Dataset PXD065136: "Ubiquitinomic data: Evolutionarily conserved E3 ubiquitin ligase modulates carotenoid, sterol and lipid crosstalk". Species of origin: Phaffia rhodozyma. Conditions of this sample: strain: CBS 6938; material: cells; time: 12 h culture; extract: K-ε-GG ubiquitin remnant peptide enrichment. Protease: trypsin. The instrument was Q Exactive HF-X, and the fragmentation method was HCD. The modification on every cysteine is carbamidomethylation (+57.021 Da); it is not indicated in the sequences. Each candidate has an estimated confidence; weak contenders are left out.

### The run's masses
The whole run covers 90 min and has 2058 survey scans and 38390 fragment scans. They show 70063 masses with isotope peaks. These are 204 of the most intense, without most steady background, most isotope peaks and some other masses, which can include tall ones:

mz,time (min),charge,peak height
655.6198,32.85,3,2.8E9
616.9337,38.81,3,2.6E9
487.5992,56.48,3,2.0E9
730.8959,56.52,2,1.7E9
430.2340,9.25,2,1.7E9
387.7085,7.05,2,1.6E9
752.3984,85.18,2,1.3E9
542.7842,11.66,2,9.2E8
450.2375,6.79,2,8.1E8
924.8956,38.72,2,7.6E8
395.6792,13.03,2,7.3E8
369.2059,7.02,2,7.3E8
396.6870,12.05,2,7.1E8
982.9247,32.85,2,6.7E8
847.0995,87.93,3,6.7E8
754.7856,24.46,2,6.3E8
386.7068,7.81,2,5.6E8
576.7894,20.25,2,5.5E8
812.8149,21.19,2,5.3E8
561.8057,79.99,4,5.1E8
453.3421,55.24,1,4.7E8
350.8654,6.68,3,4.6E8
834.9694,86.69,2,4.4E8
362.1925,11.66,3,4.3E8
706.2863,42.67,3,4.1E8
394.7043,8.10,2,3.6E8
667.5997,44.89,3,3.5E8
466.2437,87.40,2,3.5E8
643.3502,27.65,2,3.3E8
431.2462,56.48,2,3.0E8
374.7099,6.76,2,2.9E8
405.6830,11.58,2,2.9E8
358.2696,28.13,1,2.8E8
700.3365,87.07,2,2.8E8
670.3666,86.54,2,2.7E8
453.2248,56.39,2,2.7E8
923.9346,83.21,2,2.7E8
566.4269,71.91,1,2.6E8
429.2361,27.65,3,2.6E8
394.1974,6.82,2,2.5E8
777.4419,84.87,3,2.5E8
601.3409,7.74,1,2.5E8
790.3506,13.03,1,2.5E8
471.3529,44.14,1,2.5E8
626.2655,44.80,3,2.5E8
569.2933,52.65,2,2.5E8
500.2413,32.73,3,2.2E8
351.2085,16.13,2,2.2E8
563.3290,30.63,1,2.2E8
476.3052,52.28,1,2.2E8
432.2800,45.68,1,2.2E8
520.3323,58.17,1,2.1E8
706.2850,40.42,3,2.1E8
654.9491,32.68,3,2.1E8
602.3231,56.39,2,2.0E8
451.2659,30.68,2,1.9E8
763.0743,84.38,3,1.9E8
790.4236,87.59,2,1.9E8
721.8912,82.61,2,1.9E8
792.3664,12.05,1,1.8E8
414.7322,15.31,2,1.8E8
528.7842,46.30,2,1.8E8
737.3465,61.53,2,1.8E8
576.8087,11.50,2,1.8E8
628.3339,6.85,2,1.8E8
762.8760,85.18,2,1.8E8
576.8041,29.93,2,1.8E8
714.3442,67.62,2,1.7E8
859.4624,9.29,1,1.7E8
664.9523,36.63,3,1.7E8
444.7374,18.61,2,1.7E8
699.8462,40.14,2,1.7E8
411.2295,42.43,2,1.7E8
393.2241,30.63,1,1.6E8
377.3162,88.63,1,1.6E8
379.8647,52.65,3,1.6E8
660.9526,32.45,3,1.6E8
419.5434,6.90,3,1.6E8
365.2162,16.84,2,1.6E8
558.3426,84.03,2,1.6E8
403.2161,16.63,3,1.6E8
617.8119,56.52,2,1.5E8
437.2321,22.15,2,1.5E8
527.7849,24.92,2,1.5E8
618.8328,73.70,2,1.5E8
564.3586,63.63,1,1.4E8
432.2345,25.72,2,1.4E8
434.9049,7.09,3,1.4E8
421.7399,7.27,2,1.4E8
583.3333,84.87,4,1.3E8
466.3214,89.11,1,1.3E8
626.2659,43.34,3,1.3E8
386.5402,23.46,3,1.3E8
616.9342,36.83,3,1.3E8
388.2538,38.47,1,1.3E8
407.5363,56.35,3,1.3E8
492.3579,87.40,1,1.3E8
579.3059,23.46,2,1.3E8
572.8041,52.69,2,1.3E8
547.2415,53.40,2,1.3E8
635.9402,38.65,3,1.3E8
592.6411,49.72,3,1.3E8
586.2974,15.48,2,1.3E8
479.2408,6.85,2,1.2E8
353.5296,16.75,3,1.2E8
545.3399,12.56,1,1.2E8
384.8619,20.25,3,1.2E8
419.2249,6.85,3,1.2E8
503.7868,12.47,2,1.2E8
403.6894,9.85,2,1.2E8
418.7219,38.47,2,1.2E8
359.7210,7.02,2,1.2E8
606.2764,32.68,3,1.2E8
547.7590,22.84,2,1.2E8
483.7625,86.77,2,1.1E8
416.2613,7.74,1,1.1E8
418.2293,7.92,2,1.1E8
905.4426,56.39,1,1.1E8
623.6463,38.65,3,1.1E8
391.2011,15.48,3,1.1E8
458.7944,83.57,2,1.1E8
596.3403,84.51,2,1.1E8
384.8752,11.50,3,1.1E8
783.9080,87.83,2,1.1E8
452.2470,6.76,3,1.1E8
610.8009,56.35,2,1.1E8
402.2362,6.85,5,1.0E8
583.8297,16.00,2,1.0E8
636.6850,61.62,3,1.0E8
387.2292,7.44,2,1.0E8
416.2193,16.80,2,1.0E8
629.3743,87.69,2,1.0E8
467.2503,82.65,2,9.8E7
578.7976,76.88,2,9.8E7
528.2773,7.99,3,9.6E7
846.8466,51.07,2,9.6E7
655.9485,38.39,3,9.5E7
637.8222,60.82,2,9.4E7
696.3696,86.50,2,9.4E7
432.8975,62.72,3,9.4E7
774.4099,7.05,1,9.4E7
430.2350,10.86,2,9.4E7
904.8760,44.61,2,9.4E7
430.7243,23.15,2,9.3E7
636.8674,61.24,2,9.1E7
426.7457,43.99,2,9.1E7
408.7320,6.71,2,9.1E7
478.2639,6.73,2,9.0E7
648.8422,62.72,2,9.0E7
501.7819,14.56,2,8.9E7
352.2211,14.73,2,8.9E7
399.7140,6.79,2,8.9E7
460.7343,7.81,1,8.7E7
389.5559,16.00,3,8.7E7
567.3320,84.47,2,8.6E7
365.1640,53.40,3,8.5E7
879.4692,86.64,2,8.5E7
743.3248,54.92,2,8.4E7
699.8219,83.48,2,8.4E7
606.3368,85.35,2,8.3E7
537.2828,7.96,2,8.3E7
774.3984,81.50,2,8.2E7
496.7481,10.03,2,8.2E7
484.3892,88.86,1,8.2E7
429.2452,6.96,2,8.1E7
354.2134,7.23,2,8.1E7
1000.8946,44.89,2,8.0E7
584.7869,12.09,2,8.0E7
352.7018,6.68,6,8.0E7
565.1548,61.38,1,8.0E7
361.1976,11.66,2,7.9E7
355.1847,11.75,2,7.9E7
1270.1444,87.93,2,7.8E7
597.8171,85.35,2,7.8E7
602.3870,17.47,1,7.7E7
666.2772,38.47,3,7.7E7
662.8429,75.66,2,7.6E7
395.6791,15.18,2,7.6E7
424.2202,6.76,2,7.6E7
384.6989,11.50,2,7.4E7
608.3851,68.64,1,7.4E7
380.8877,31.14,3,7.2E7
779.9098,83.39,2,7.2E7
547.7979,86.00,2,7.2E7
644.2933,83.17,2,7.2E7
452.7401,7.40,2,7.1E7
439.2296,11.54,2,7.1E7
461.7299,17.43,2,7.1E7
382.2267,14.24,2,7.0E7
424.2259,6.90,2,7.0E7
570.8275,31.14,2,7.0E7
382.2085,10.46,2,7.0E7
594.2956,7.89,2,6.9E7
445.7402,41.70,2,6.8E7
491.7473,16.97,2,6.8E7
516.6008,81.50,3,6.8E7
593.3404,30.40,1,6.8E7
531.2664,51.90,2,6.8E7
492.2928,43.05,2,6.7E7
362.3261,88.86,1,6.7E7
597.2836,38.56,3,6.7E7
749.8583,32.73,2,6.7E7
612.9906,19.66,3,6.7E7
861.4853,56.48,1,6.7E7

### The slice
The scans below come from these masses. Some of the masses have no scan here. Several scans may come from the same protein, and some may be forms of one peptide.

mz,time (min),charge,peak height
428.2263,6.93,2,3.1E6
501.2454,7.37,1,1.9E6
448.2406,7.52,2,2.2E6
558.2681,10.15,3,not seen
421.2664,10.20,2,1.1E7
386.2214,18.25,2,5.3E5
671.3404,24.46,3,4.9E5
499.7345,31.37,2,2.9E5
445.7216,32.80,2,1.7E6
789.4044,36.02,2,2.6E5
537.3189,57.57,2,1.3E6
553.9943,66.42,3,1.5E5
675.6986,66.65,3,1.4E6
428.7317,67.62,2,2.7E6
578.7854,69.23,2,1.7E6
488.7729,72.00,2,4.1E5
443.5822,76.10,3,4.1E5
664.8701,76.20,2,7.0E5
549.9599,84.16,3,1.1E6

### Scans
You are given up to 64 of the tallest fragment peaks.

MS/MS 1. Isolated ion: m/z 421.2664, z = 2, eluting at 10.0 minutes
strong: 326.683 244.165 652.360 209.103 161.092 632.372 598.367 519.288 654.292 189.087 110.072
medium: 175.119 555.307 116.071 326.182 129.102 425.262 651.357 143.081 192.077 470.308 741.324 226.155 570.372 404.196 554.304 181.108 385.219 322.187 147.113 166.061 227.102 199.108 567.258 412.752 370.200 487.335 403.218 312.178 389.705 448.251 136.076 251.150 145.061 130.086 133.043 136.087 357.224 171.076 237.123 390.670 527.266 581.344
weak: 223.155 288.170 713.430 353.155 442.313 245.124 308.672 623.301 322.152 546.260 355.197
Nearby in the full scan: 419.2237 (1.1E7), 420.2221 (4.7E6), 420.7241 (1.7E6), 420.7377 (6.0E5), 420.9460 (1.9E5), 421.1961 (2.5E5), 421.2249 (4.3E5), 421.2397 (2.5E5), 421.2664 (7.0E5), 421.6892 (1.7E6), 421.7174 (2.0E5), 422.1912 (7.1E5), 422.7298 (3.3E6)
Interpretation: no reliable match

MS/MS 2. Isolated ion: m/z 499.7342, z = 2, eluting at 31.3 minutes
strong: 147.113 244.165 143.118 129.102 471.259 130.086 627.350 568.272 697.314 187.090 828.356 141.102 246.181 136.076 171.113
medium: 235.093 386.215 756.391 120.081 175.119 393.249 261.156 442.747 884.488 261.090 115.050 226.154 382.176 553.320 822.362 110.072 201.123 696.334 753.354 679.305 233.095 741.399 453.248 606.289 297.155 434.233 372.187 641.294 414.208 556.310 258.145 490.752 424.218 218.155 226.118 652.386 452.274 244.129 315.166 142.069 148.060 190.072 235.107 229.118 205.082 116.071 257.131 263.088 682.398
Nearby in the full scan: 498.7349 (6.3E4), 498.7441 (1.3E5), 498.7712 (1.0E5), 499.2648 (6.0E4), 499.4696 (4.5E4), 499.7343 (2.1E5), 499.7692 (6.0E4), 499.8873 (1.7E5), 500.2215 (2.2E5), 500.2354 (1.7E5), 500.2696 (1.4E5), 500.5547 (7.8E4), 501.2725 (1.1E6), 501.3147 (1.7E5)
Interpretation: GLMEGSYNK 0.99
Source protein: 26S proteasome regulatory complex, subunit RPN12/PSMD8 (A0A0F7SUI7, Phaffia rhodozyma)
Peak assignments: 147.113 = y1+ | 261.156 = y2+ | 424.218 = y3+ | 568.272 = y5+ | 697.314 = y6+ | 828.356 = y7+ | 171.113 = b2+ | 129.102 = y1-H2O+ | 130.086 = y1-NH3+ | 244.129 = y2-NH3+ | 679.305 = y6-H2O+ | 143.118 = a2+ | 136.076 = imm Y

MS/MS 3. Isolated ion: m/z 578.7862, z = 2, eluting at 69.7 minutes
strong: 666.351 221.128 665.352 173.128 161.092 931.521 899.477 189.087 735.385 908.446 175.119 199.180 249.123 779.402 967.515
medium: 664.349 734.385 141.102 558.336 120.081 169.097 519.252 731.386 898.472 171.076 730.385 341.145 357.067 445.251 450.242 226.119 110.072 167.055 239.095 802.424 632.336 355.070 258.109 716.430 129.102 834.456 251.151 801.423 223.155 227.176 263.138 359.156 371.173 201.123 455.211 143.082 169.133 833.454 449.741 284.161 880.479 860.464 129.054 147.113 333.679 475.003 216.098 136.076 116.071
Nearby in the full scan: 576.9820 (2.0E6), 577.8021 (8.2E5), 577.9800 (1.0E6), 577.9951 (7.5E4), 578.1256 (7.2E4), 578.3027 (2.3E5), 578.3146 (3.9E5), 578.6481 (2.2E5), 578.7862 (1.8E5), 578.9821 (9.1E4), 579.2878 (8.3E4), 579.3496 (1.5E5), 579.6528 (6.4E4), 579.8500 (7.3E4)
Interpretation: TFEFITNER 0.99
Source protein: Serine/threonine-protein kinase RIO1 (A0A0F7SUC2, Phaffia rhodozyma)
Peak assignments: 175.119 = y1+ | 519.252 = y4+ | 632.336 = y5+ | 779.402 = y6+ | 908.446 = y7+ | 249.123 = b2+ | 221.128 = a2+ | 120.081 = imm F
Apparently also in the isolation window: HIGPLTDVPAGDIGVGGR, 3+, precursor 577.65. Ions: 251.151 = b2+ | 445.251 = y5+ | 558.336 = y6+ | 730.385 = y8+ | 734.385 = b7+ | 801.423 = y9+ | 833.454 = b8+ | 898.472 = y10+

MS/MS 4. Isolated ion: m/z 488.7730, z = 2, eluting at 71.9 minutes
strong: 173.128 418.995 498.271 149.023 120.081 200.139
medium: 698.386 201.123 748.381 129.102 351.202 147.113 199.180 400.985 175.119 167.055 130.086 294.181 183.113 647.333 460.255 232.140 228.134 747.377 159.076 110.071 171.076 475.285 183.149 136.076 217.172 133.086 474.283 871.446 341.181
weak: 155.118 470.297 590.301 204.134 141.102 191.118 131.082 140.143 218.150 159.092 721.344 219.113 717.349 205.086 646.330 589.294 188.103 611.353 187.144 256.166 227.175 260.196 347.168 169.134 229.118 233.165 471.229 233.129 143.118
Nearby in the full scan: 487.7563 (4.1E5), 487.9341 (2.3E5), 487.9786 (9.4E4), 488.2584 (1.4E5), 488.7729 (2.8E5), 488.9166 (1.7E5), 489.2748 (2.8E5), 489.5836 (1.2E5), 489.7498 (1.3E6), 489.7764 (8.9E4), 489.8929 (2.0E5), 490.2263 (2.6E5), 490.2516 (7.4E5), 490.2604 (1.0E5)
Interpretation: no confident match

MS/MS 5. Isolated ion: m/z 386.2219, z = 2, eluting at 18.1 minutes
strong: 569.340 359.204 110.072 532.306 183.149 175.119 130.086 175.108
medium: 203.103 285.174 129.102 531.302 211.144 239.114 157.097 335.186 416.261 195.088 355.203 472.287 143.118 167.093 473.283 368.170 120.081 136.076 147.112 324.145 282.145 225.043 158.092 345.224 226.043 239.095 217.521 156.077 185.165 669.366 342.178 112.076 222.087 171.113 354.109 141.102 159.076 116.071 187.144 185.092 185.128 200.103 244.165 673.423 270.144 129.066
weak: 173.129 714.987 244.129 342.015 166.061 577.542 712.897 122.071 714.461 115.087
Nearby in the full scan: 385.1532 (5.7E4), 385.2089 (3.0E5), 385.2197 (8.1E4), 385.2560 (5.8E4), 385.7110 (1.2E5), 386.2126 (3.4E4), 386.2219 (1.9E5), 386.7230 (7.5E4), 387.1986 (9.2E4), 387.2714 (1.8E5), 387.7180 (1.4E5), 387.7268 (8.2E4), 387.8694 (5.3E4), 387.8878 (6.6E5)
Interpretation: TTPLPSR 0.50
Source protein: Uncharacterized protein (A0A0F7STS2, Phaffia rhodozyma), if the peptide is right
Peak assignments: 175.119 = y1+ | 359.204 = y3+ | 472.287 = y4+ | 569.340 = y5+ | 285.174 = y5++ | 203.103 = b2+ | 158.092 = y1-NH3+ | 342.178 = y3-NH3+ | 185.092 = b2-H2O+ | 282.145 = b3-H2O+ | 175.108 = a2+

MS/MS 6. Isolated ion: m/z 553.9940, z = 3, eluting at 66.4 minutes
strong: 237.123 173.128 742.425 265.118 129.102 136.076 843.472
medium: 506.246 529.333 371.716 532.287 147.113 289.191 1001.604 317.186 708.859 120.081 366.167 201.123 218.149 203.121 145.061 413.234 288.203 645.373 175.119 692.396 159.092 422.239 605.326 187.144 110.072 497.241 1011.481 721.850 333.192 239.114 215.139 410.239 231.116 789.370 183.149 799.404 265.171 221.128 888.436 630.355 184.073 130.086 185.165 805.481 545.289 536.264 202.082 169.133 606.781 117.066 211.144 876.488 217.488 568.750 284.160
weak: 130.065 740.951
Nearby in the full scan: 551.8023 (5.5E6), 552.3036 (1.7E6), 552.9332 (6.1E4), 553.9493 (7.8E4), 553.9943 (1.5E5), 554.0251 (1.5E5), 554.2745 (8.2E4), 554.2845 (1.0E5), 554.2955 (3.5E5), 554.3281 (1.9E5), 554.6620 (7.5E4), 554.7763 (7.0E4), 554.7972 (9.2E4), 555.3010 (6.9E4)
Interpretation: SGSSLVKPVIYPSVVK 0.90
Source protein: DYNC1LI, DNCLI (A0A0F7SI85, Phaffia rhodozyma)
Peak assignments: 147.113 = y1+ | 173.128 = y3++ | 529.333 = y5+ | 265.171 = y5++ | 692.396 = y6+ | 805.481 = y7+ | 1001.604 = y9+ | 145.061 = b2+ | 129.102 = y1-H2O+ | 130.086 = y1-NH3+ | 117.066 = a2+ | 284.160 = internal-PSV | 136.076 = imm Y
Apparently also in the isolation window: TYTPLAQWK, 2+, precursor 554.29. Ions: 265.118 = b2+ | 333.192 = y2+ | 366.167 = b3+ | 532.287 = y4+ | 645.373 = y5+ | 742.425 = y6+ | 843.472 = y7+

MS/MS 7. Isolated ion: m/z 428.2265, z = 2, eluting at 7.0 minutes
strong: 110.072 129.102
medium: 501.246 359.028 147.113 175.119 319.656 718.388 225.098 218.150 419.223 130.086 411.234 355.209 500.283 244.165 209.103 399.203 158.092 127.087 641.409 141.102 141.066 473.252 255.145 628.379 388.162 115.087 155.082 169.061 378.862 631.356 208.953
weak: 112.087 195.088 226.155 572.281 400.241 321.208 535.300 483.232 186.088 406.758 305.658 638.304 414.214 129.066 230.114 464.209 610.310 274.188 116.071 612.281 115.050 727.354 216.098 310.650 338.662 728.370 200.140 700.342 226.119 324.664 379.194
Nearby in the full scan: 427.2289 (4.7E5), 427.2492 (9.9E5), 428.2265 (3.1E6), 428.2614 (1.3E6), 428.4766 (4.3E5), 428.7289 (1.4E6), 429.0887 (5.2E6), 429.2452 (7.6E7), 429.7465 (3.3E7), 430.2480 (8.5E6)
Interpretation: HSYIHAK 0.99
Source protein: Proline dehydrogenase (A0A0F7SP95, Phaffia rhodozyma)
Peak assignments: 147.113 = y1+ | 218.150 = y2+ | 355.209 = y3+ | 631.356 = y5+ | 718.388 = y6+ | 225.098 = b2+ | 388.162 = b3+ | 501.246 = b4+ | 638.304 = b5+ | 319.656 = b5++ | 129.102 = y1-H2O+ | 130.086 = y1-NH3+ | 200.140 = y2-H2O+ | 483.232 = b4-H2O+ | 310.650 = b5-H2O++ | 473.252 = a4+ | 610.310 = a5+ | 419.223 = precursor-H2O++ | 209.103 = internal-HA | 414.214 = internal-YIH | 110.072 = imm H

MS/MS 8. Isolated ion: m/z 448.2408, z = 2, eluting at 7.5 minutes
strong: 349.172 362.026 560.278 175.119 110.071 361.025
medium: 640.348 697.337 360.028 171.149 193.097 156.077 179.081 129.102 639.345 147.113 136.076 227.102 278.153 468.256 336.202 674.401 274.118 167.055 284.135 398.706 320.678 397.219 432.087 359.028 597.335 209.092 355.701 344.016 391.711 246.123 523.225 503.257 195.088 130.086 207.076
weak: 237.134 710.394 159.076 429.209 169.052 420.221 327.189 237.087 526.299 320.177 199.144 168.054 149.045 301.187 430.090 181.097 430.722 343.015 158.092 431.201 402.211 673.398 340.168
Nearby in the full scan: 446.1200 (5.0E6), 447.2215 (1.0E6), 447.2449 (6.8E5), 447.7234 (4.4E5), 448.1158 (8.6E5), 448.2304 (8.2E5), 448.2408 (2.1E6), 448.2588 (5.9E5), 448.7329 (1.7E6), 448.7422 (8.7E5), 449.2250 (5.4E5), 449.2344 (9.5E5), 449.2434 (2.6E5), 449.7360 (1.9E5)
Interpretation: VVHGVNDR 0.99
Source protein: Cytoplasm protein (A0A0F7SVE3, Phaffia rhodozyma)
Peak assignments: 175.119 = y1+ | 503.257 = y4+ | 560.278 = y5+ | 697.337 = y6+ | 349.172 = y6++ | 398.706 = y7++ | 199.144 = b2+ | 336.202 = b3+ | 158.092 = y1-NH3+ | 340.168 = y6-H2O++ | 171.149 = a2+ | 110.071 = imm H

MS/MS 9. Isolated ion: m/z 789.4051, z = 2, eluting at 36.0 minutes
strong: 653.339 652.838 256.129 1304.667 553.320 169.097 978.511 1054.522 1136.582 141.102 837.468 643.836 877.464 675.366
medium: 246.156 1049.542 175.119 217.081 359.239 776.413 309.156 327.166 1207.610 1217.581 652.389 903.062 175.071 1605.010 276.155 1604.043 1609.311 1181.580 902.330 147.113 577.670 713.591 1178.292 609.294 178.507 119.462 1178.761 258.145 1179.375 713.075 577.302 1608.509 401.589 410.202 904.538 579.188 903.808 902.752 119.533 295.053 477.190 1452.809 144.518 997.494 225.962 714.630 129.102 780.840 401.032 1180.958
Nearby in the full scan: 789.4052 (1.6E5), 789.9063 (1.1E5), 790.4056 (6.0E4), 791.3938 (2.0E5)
Interpretation: SSVPASATTTGTQLEK 0.99
Source protein: Pinin/SDK/MemA protein (A0A0F7SIL7, Phaffia rhodozyma)
Peak assignments: 147.113 = y1+ | 276.155 = y2+ | 675.366 = y6+ | 776.413 = y7+ | 877.464 = y8+ | 978.511 = y9+ | 1049.542 = y10+ | 1136.582 = y11+ | 1207.610 = y12+ | 1304.667 = y13+ | 652.838 = y13++ | 175.071 = b2+ | 129.102 = y1-H2O+ | 258.145 = y2-H2O+ | 643.836 = y13-H2O++ | 256.129 = b3-H2O+ | 327.166 = internal-PASA | 653.339 = y13++ isotope

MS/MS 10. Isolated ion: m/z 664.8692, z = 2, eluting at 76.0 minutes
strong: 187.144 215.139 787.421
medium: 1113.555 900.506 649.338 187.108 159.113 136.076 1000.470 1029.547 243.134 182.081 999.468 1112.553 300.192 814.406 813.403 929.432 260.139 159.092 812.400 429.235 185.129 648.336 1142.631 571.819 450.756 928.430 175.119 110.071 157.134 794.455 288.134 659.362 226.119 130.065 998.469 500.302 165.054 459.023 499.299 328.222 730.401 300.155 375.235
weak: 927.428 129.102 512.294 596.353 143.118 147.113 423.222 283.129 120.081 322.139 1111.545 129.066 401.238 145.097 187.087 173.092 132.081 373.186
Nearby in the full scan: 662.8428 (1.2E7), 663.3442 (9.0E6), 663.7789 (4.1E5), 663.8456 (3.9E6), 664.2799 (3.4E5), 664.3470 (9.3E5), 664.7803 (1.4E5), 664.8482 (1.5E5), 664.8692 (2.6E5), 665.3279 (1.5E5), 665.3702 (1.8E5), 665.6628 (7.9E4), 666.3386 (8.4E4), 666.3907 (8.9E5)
Interpretation: SVLEIGAFHSIR 0.99
Source protein: 26S proteasome regulatory complex, subunit RPN12/PSMD8 (A0A0F7SUI7, Phaffia rhodozyma)
Peak assignments: 175.119 = y1+ | 375.235 = y3+ | 512.294 = y4+ | 659.362 = y5+ | 730.401 = y6+ | 787.421 = y7+ | 900.506 = y8+ | 450.756 = y8++ | 1029.547 = y9+ | 1142.631 = y10+ | 571.819 = y10++ | 187.108 = b2+ | 300.192 = b3+ | 429.235 = b4+ | 159.113 = a2+ | 401.238 = a4+ | 300.155 = internal-EIG | 110.071 = imm H | 120.081 = imm F

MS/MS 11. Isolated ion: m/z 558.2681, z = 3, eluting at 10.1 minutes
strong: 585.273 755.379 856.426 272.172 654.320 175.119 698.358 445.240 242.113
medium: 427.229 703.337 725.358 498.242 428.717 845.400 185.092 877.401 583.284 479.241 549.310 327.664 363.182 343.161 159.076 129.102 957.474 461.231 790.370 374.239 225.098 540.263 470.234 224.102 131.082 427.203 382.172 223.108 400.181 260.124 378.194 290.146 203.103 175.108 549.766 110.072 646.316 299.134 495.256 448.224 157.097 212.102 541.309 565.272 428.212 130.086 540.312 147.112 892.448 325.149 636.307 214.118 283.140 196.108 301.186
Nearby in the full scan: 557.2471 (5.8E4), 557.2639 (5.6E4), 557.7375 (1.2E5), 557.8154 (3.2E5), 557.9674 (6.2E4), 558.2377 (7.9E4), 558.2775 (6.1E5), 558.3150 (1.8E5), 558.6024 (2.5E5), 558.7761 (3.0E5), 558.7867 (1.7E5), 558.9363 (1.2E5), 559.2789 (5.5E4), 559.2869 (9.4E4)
Interpretation: HSVTSAAAASSGSNPNSK 0.99
Source protein: Serine/threonine-protein kinase RIO1 (A0A0F7SUC2, Phaffia rhodozyma)
Peak assignments: 147.112 = y1+ | 445.240 = y4+ | 646.316 = y6+ | 703.337 = y7+ | 790.370 = y8+ | 877.401 = y9+ | 225.098 = b2+ | 583.284 = b6+ | 654.320 = b7+ | 327.664 = b7++ | 725.358 = b8+ | 363.182 = b8++ | 129.102 = y1-H2O+ | 130.086 = y1-NH3+ | 427.229 = y4-H2O+ | 428.212 = y4-NH3+ | 214.118 = y4-H2O++ | 565.272 = b6-H2O+ | 283.140 = b6-H2O++ | 636.307 = b7-H2O+ | 242.113 = internal-TSA-H2O | 260.124 = internal-TSA | 299.134 = internal-SNP | 110.072 = imm H

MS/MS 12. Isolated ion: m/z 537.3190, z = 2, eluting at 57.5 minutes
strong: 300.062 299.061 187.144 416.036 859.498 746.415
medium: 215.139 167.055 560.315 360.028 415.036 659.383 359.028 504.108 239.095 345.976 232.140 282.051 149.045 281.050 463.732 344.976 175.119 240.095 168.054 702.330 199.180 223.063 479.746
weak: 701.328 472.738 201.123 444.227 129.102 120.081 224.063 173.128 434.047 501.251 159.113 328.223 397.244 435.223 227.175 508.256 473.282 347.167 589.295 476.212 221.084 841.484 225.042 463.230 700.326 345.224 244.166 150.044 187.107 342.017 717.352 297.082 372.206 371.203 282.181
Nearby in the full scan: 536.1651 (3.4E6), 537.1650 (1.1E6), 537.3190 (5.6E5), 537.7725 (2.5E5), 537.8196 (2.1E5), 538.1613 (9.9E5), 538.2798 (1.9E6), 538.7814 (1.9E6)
Interpretation: TLLSVSQAVR 0.99
Source protein: Proline dehydrogenase (A0A0F7SP95, Phaffia rhodozyma)
Peak assignments: 175.119 = y1+ | 345.224 = y3+ | 473.282 = y4+ | 560.315 = y5+ | 659.383 = y6+ | 746.415 = y7+ | 859.498 = y8+ | 215.139 = b2+ | 328.223 = b3+ | 841.484 = y8-H2O+ | 397.244 = b4-H2O+ | 187.144 = a2+

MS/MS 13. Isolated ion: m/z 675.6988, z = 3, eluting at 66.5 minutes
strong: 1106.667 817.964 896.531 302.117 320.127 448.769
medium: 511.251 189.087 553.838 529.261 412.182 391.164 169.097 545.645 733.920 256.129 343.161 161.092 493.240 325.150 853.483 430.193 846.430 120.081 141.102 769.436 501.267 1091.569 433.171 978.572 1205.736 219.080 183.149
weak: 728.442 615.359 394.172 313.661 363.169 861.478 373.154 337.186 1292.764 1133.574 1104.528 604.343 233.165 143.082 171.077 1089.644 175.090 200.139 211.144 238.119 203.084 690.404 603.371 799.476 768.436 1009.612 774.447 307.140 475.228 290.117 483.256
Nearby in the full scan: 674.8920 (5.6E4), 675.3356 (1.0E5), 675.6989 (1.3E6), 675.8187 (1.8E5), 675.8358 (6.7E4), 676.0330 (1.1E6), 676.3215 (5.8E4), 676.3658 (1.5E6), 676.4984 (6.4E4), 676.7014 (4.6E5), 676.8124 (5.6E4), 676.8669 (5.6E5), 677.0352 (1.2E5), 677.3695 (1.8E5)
Interpretation: TSMAPASSSVPLPALNRPTK 0.99
Source protein: Serine/threonine-protein kinase RIO1 (A0A0F7SUC2, Phaffia rhodozyma)
Peak assignments: 615.359 = y5+ | 728.442 = y6+ | 799.476 = y7+ | 896.531 = y8+ | 448.769 = y8++ | 1009.612 = y9+ | 1106.667 = y10+ | 553.838 = y10++ | 1205.736 = y11+ | 603.371 = y11++ | 1292.764 = y12+ | 690.404 = y13++ | 733.920 = y14++ | 769.436 = y15++ | 817.964 = y16++ | 853.483 = y17++ | 189.087 = b2+ | 320.127 = b3+ | 391.164 = b4+ | 1089.644 = y10-NH3+ | 171.077 = b2-H2O+ | 302.117 = b3-H2O+ | 373.154 = b4-H2O+ | 161.092 = a2+ | 363.169 = a4+ | 141.102 = internal-AP-CO | 169.097 = internal-AP | 175.090 = internal-MA-CO | 183.149 = internal-PL-CO | 203.084 = internal-MA | 211.144 = internal-PL | 219.080 = internal-SM | 238.119 = internal-PAS-H2O | 256.129 = internal-PAS | 290.117 = internal-SMA | 343.161 = internal-PASS | 430.193 = internal-PASSS | 529.261 = internal-PASSSV

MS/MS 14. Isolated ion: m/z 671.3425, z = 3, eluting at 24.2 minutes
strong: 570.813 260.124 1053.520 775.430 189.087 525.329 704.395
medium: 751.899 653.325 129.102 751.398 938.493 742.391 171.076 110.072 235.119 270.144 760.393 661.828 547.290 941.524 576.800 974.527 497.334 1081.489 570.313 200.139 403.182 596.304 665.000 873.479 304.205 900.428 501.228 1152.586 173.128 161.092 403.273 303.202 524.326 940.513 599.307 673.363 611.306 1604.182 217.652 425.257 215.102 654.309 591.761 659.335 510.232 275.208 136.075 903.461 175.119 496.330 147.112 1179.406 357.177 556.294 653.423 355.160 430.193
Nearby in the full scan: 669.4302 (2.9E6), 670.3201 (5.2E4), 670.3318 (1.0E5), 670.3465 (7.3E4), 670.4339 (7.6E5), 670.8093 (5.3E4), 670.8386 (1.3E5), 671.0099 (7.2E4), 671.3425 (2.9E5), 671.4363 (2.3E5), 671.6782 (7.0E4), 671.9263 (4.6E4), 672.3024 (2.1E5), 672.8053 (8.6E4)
Interpretation: TSSPHPVGHHTLSSSPLNR as its M+1 isotope 0.99
Source protein: Uncharacterized protein (A0A0F7STS2, Phaffia rhodozyma)
Peak assignments: 175.119 = y1+ | 673.363 = y6+ | 760.393 = y7+ | 873.479 = y8+ | 974.527 = y9+ | 556.294 = y10++ | 751.398 = y14++ | 189.087 = b2+ | 510.232 = b5+ | 900.428 = b9+ | 742.391 = y7-H2O+ | 547.290 = y10-H2O++ | 903.461 = y17-NH3++ | 171.076 = b2-H2O+ | 355.160 = b4-H2O+ | 161.092 = a2+ | 665.000 = precursor-H2O+++ | 110.072 = imm H | 751.899 = y14++ isotope

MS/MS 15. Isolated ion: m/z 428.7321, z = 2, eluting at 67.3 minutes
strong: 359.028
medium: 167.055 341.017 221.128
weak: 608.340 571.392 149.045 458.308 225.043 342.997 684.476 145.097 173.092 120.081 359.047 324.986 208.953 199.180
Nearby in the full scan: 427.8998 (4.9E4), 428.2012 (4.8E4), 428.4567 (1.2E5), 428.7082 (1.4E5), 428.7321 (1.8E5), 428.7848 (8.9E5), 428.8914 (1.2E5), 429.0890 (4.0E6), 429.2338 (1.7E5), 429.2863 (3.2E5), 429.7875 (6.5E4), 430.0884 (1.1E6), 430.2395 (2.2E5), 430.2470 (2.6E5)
Interpretation: TFGFSGLK 0.60
Source protein: DYNC1LI, DNCLI (A0A0F7SI85, Phaffia rhodozyma), if the peptide is right
Peak assignments: 608.340 = y6+ | 221.128 = a2+ | 120.081 = imm F

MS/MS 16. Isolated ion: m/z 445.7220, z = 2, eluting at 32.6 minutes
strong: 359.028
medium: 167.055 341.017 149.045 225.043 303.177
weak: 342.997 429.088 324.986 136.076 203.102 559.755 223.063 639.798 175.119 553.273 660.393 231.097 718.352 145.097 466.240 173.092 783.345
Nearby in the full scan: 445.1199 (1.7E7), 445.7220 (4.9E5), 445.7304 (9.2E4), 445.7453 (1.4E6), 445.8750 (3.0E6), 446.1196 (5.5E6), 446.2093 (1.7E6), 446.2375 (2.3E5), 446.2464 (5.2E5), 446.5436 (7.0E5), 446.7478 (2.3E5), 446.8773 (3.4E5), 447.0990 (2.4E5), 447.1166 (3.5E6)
Interpretation: TAWVEER 0.85
Source protein: Pinin/SDK/MemA protein (A0A0F7SIL7, Phaffia rhodozyma)
Peak assignments: 175.119 = y1+ | 718.352 = y5+ | 173.092 = b2+ | 145.097 = a2+

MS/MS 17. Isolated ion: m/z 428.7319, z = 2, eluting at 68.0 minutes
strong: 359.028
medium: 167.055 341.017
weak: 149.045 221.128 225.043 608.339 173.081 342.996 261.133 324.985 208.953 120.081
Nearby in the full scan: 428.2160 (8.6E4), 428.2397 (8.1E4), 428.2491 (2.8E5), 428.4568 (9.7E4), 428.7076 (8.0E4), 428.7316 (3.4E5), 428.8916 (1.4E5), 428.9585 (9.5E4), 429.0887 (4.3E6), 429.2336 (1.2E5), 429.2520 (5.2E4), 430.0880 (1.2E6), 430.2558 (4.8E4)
Interpretation: TFGFSGLK 0.60
Source protein: DYNC1LI, DNCLI (A0A0F7SI85, Phaffia rhodozyma), if the peptide is right
Peak assignments: 608.339 = y6+ | 221.128 = a2+ | 120.081 = imm F

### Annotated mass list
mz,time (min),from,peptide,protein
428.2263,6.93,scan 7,HSYIHAK,Proline dehydrogenase (A0A0F7SP95)
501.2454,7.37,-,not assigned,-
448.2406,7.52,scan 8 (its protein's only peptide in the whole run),VVHGVNDR,Cytoplasm protein (A0A0F7SVE3) (rests on one peptide)
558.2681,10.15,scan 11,HSVTSAAAASSGSNPNSK,Serine/threonine-protein kinase RIO1 (A0A0F7SUC2)
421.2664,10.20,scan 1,not assigned,-
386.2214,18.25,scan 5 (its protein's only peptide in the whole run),TTPLPSR (only a guess),"Uncharacterized protein (A0A0F7STS2), if the peptide is right (rests on one peptide)"
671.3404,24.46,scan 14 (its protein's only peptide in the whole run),TSSPHPVGHHTLSSSPLNR as its M+1 isotope,Uncharacterized protein (A0A0F7STS2) (rests on one peptide)
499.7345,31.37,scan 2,GLMEGSYNK,"26S proteasome regulatory complex, subunit RPN12/PSMD8 (A0A0F7SUI7)"
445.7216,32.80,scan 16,TAWVEER,Pinin/SDK/MemA protein (A0A0F7SIL7)
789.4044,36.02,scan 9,SSVPASATTTGTQLEK,Pinin/SDK/MemA protein (A0A0F7SIL7)
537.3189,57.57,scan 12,TLLSVSQAVR,Proline dehydrogenase (A0A0F7SP95)
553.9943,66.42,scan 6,SGSSLVKPVIYPSVVK,"DYNC1LI, DNCLI (A0A0F7SI85)"
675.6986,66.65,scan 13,TSMAPASSSVPLPALNRPTK,Serine/threonine-protein kinase RIO1 (A0A0F7SUC2)
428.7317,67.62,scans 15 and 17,TFGFSGLK (uncertain),"DYNC1LI, DNCLI (A0A0F7SI85), if the peptide is right"
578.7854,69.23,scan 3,TFEFITNER,Serine/threonine-protein kinase RIO1 (A0A0F7SUC2)
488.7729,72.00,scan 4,not assigned,-
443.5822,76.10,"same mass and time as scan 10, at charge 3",SVLEIGAFHSIR,"26S proteasome regulatory complex, subunit RPN12/PSMD8 (A0A0F7SUI7)"
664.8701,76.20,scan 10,SVLEIGAFHSIR,"26S proteasome regulatory complex, subunit RPN12/PSMD8 (A0A0F7SUI7)"
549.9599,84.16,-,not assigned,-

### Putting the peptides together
- Scans 2 and 10: 2 peptides of 26S proteasome regulatory complex, subunit RPN12/PSMD8 (A0A0F7SUI7, Phaffia rhodozyma). These scans cover residues 56-67 and 141-149 of its 272 residues.
- Scans 3, 11 and 13: 3 peptides of Serine/threonine-protein kinase RIO1 (A0A0F7SUC2, Phaffia rhodozyma). These scans cover residues 70-107 and 416-424 of its 676 residues.
- Scans 7 and 12: 2 peptides of Proline dehydrogenase (A0A0F7SP95, Phaffia rhodozyma). These scans cover residues 400-406 and 513-522 of its 605 residues.
- Scans 9 and 16: 2 peptides of Pinin/SDK/MemA protein (A0A0F7SIL7, Phaffia rhodozyma). These scans cover residues 255-261 and 308-323 of its 367 residues.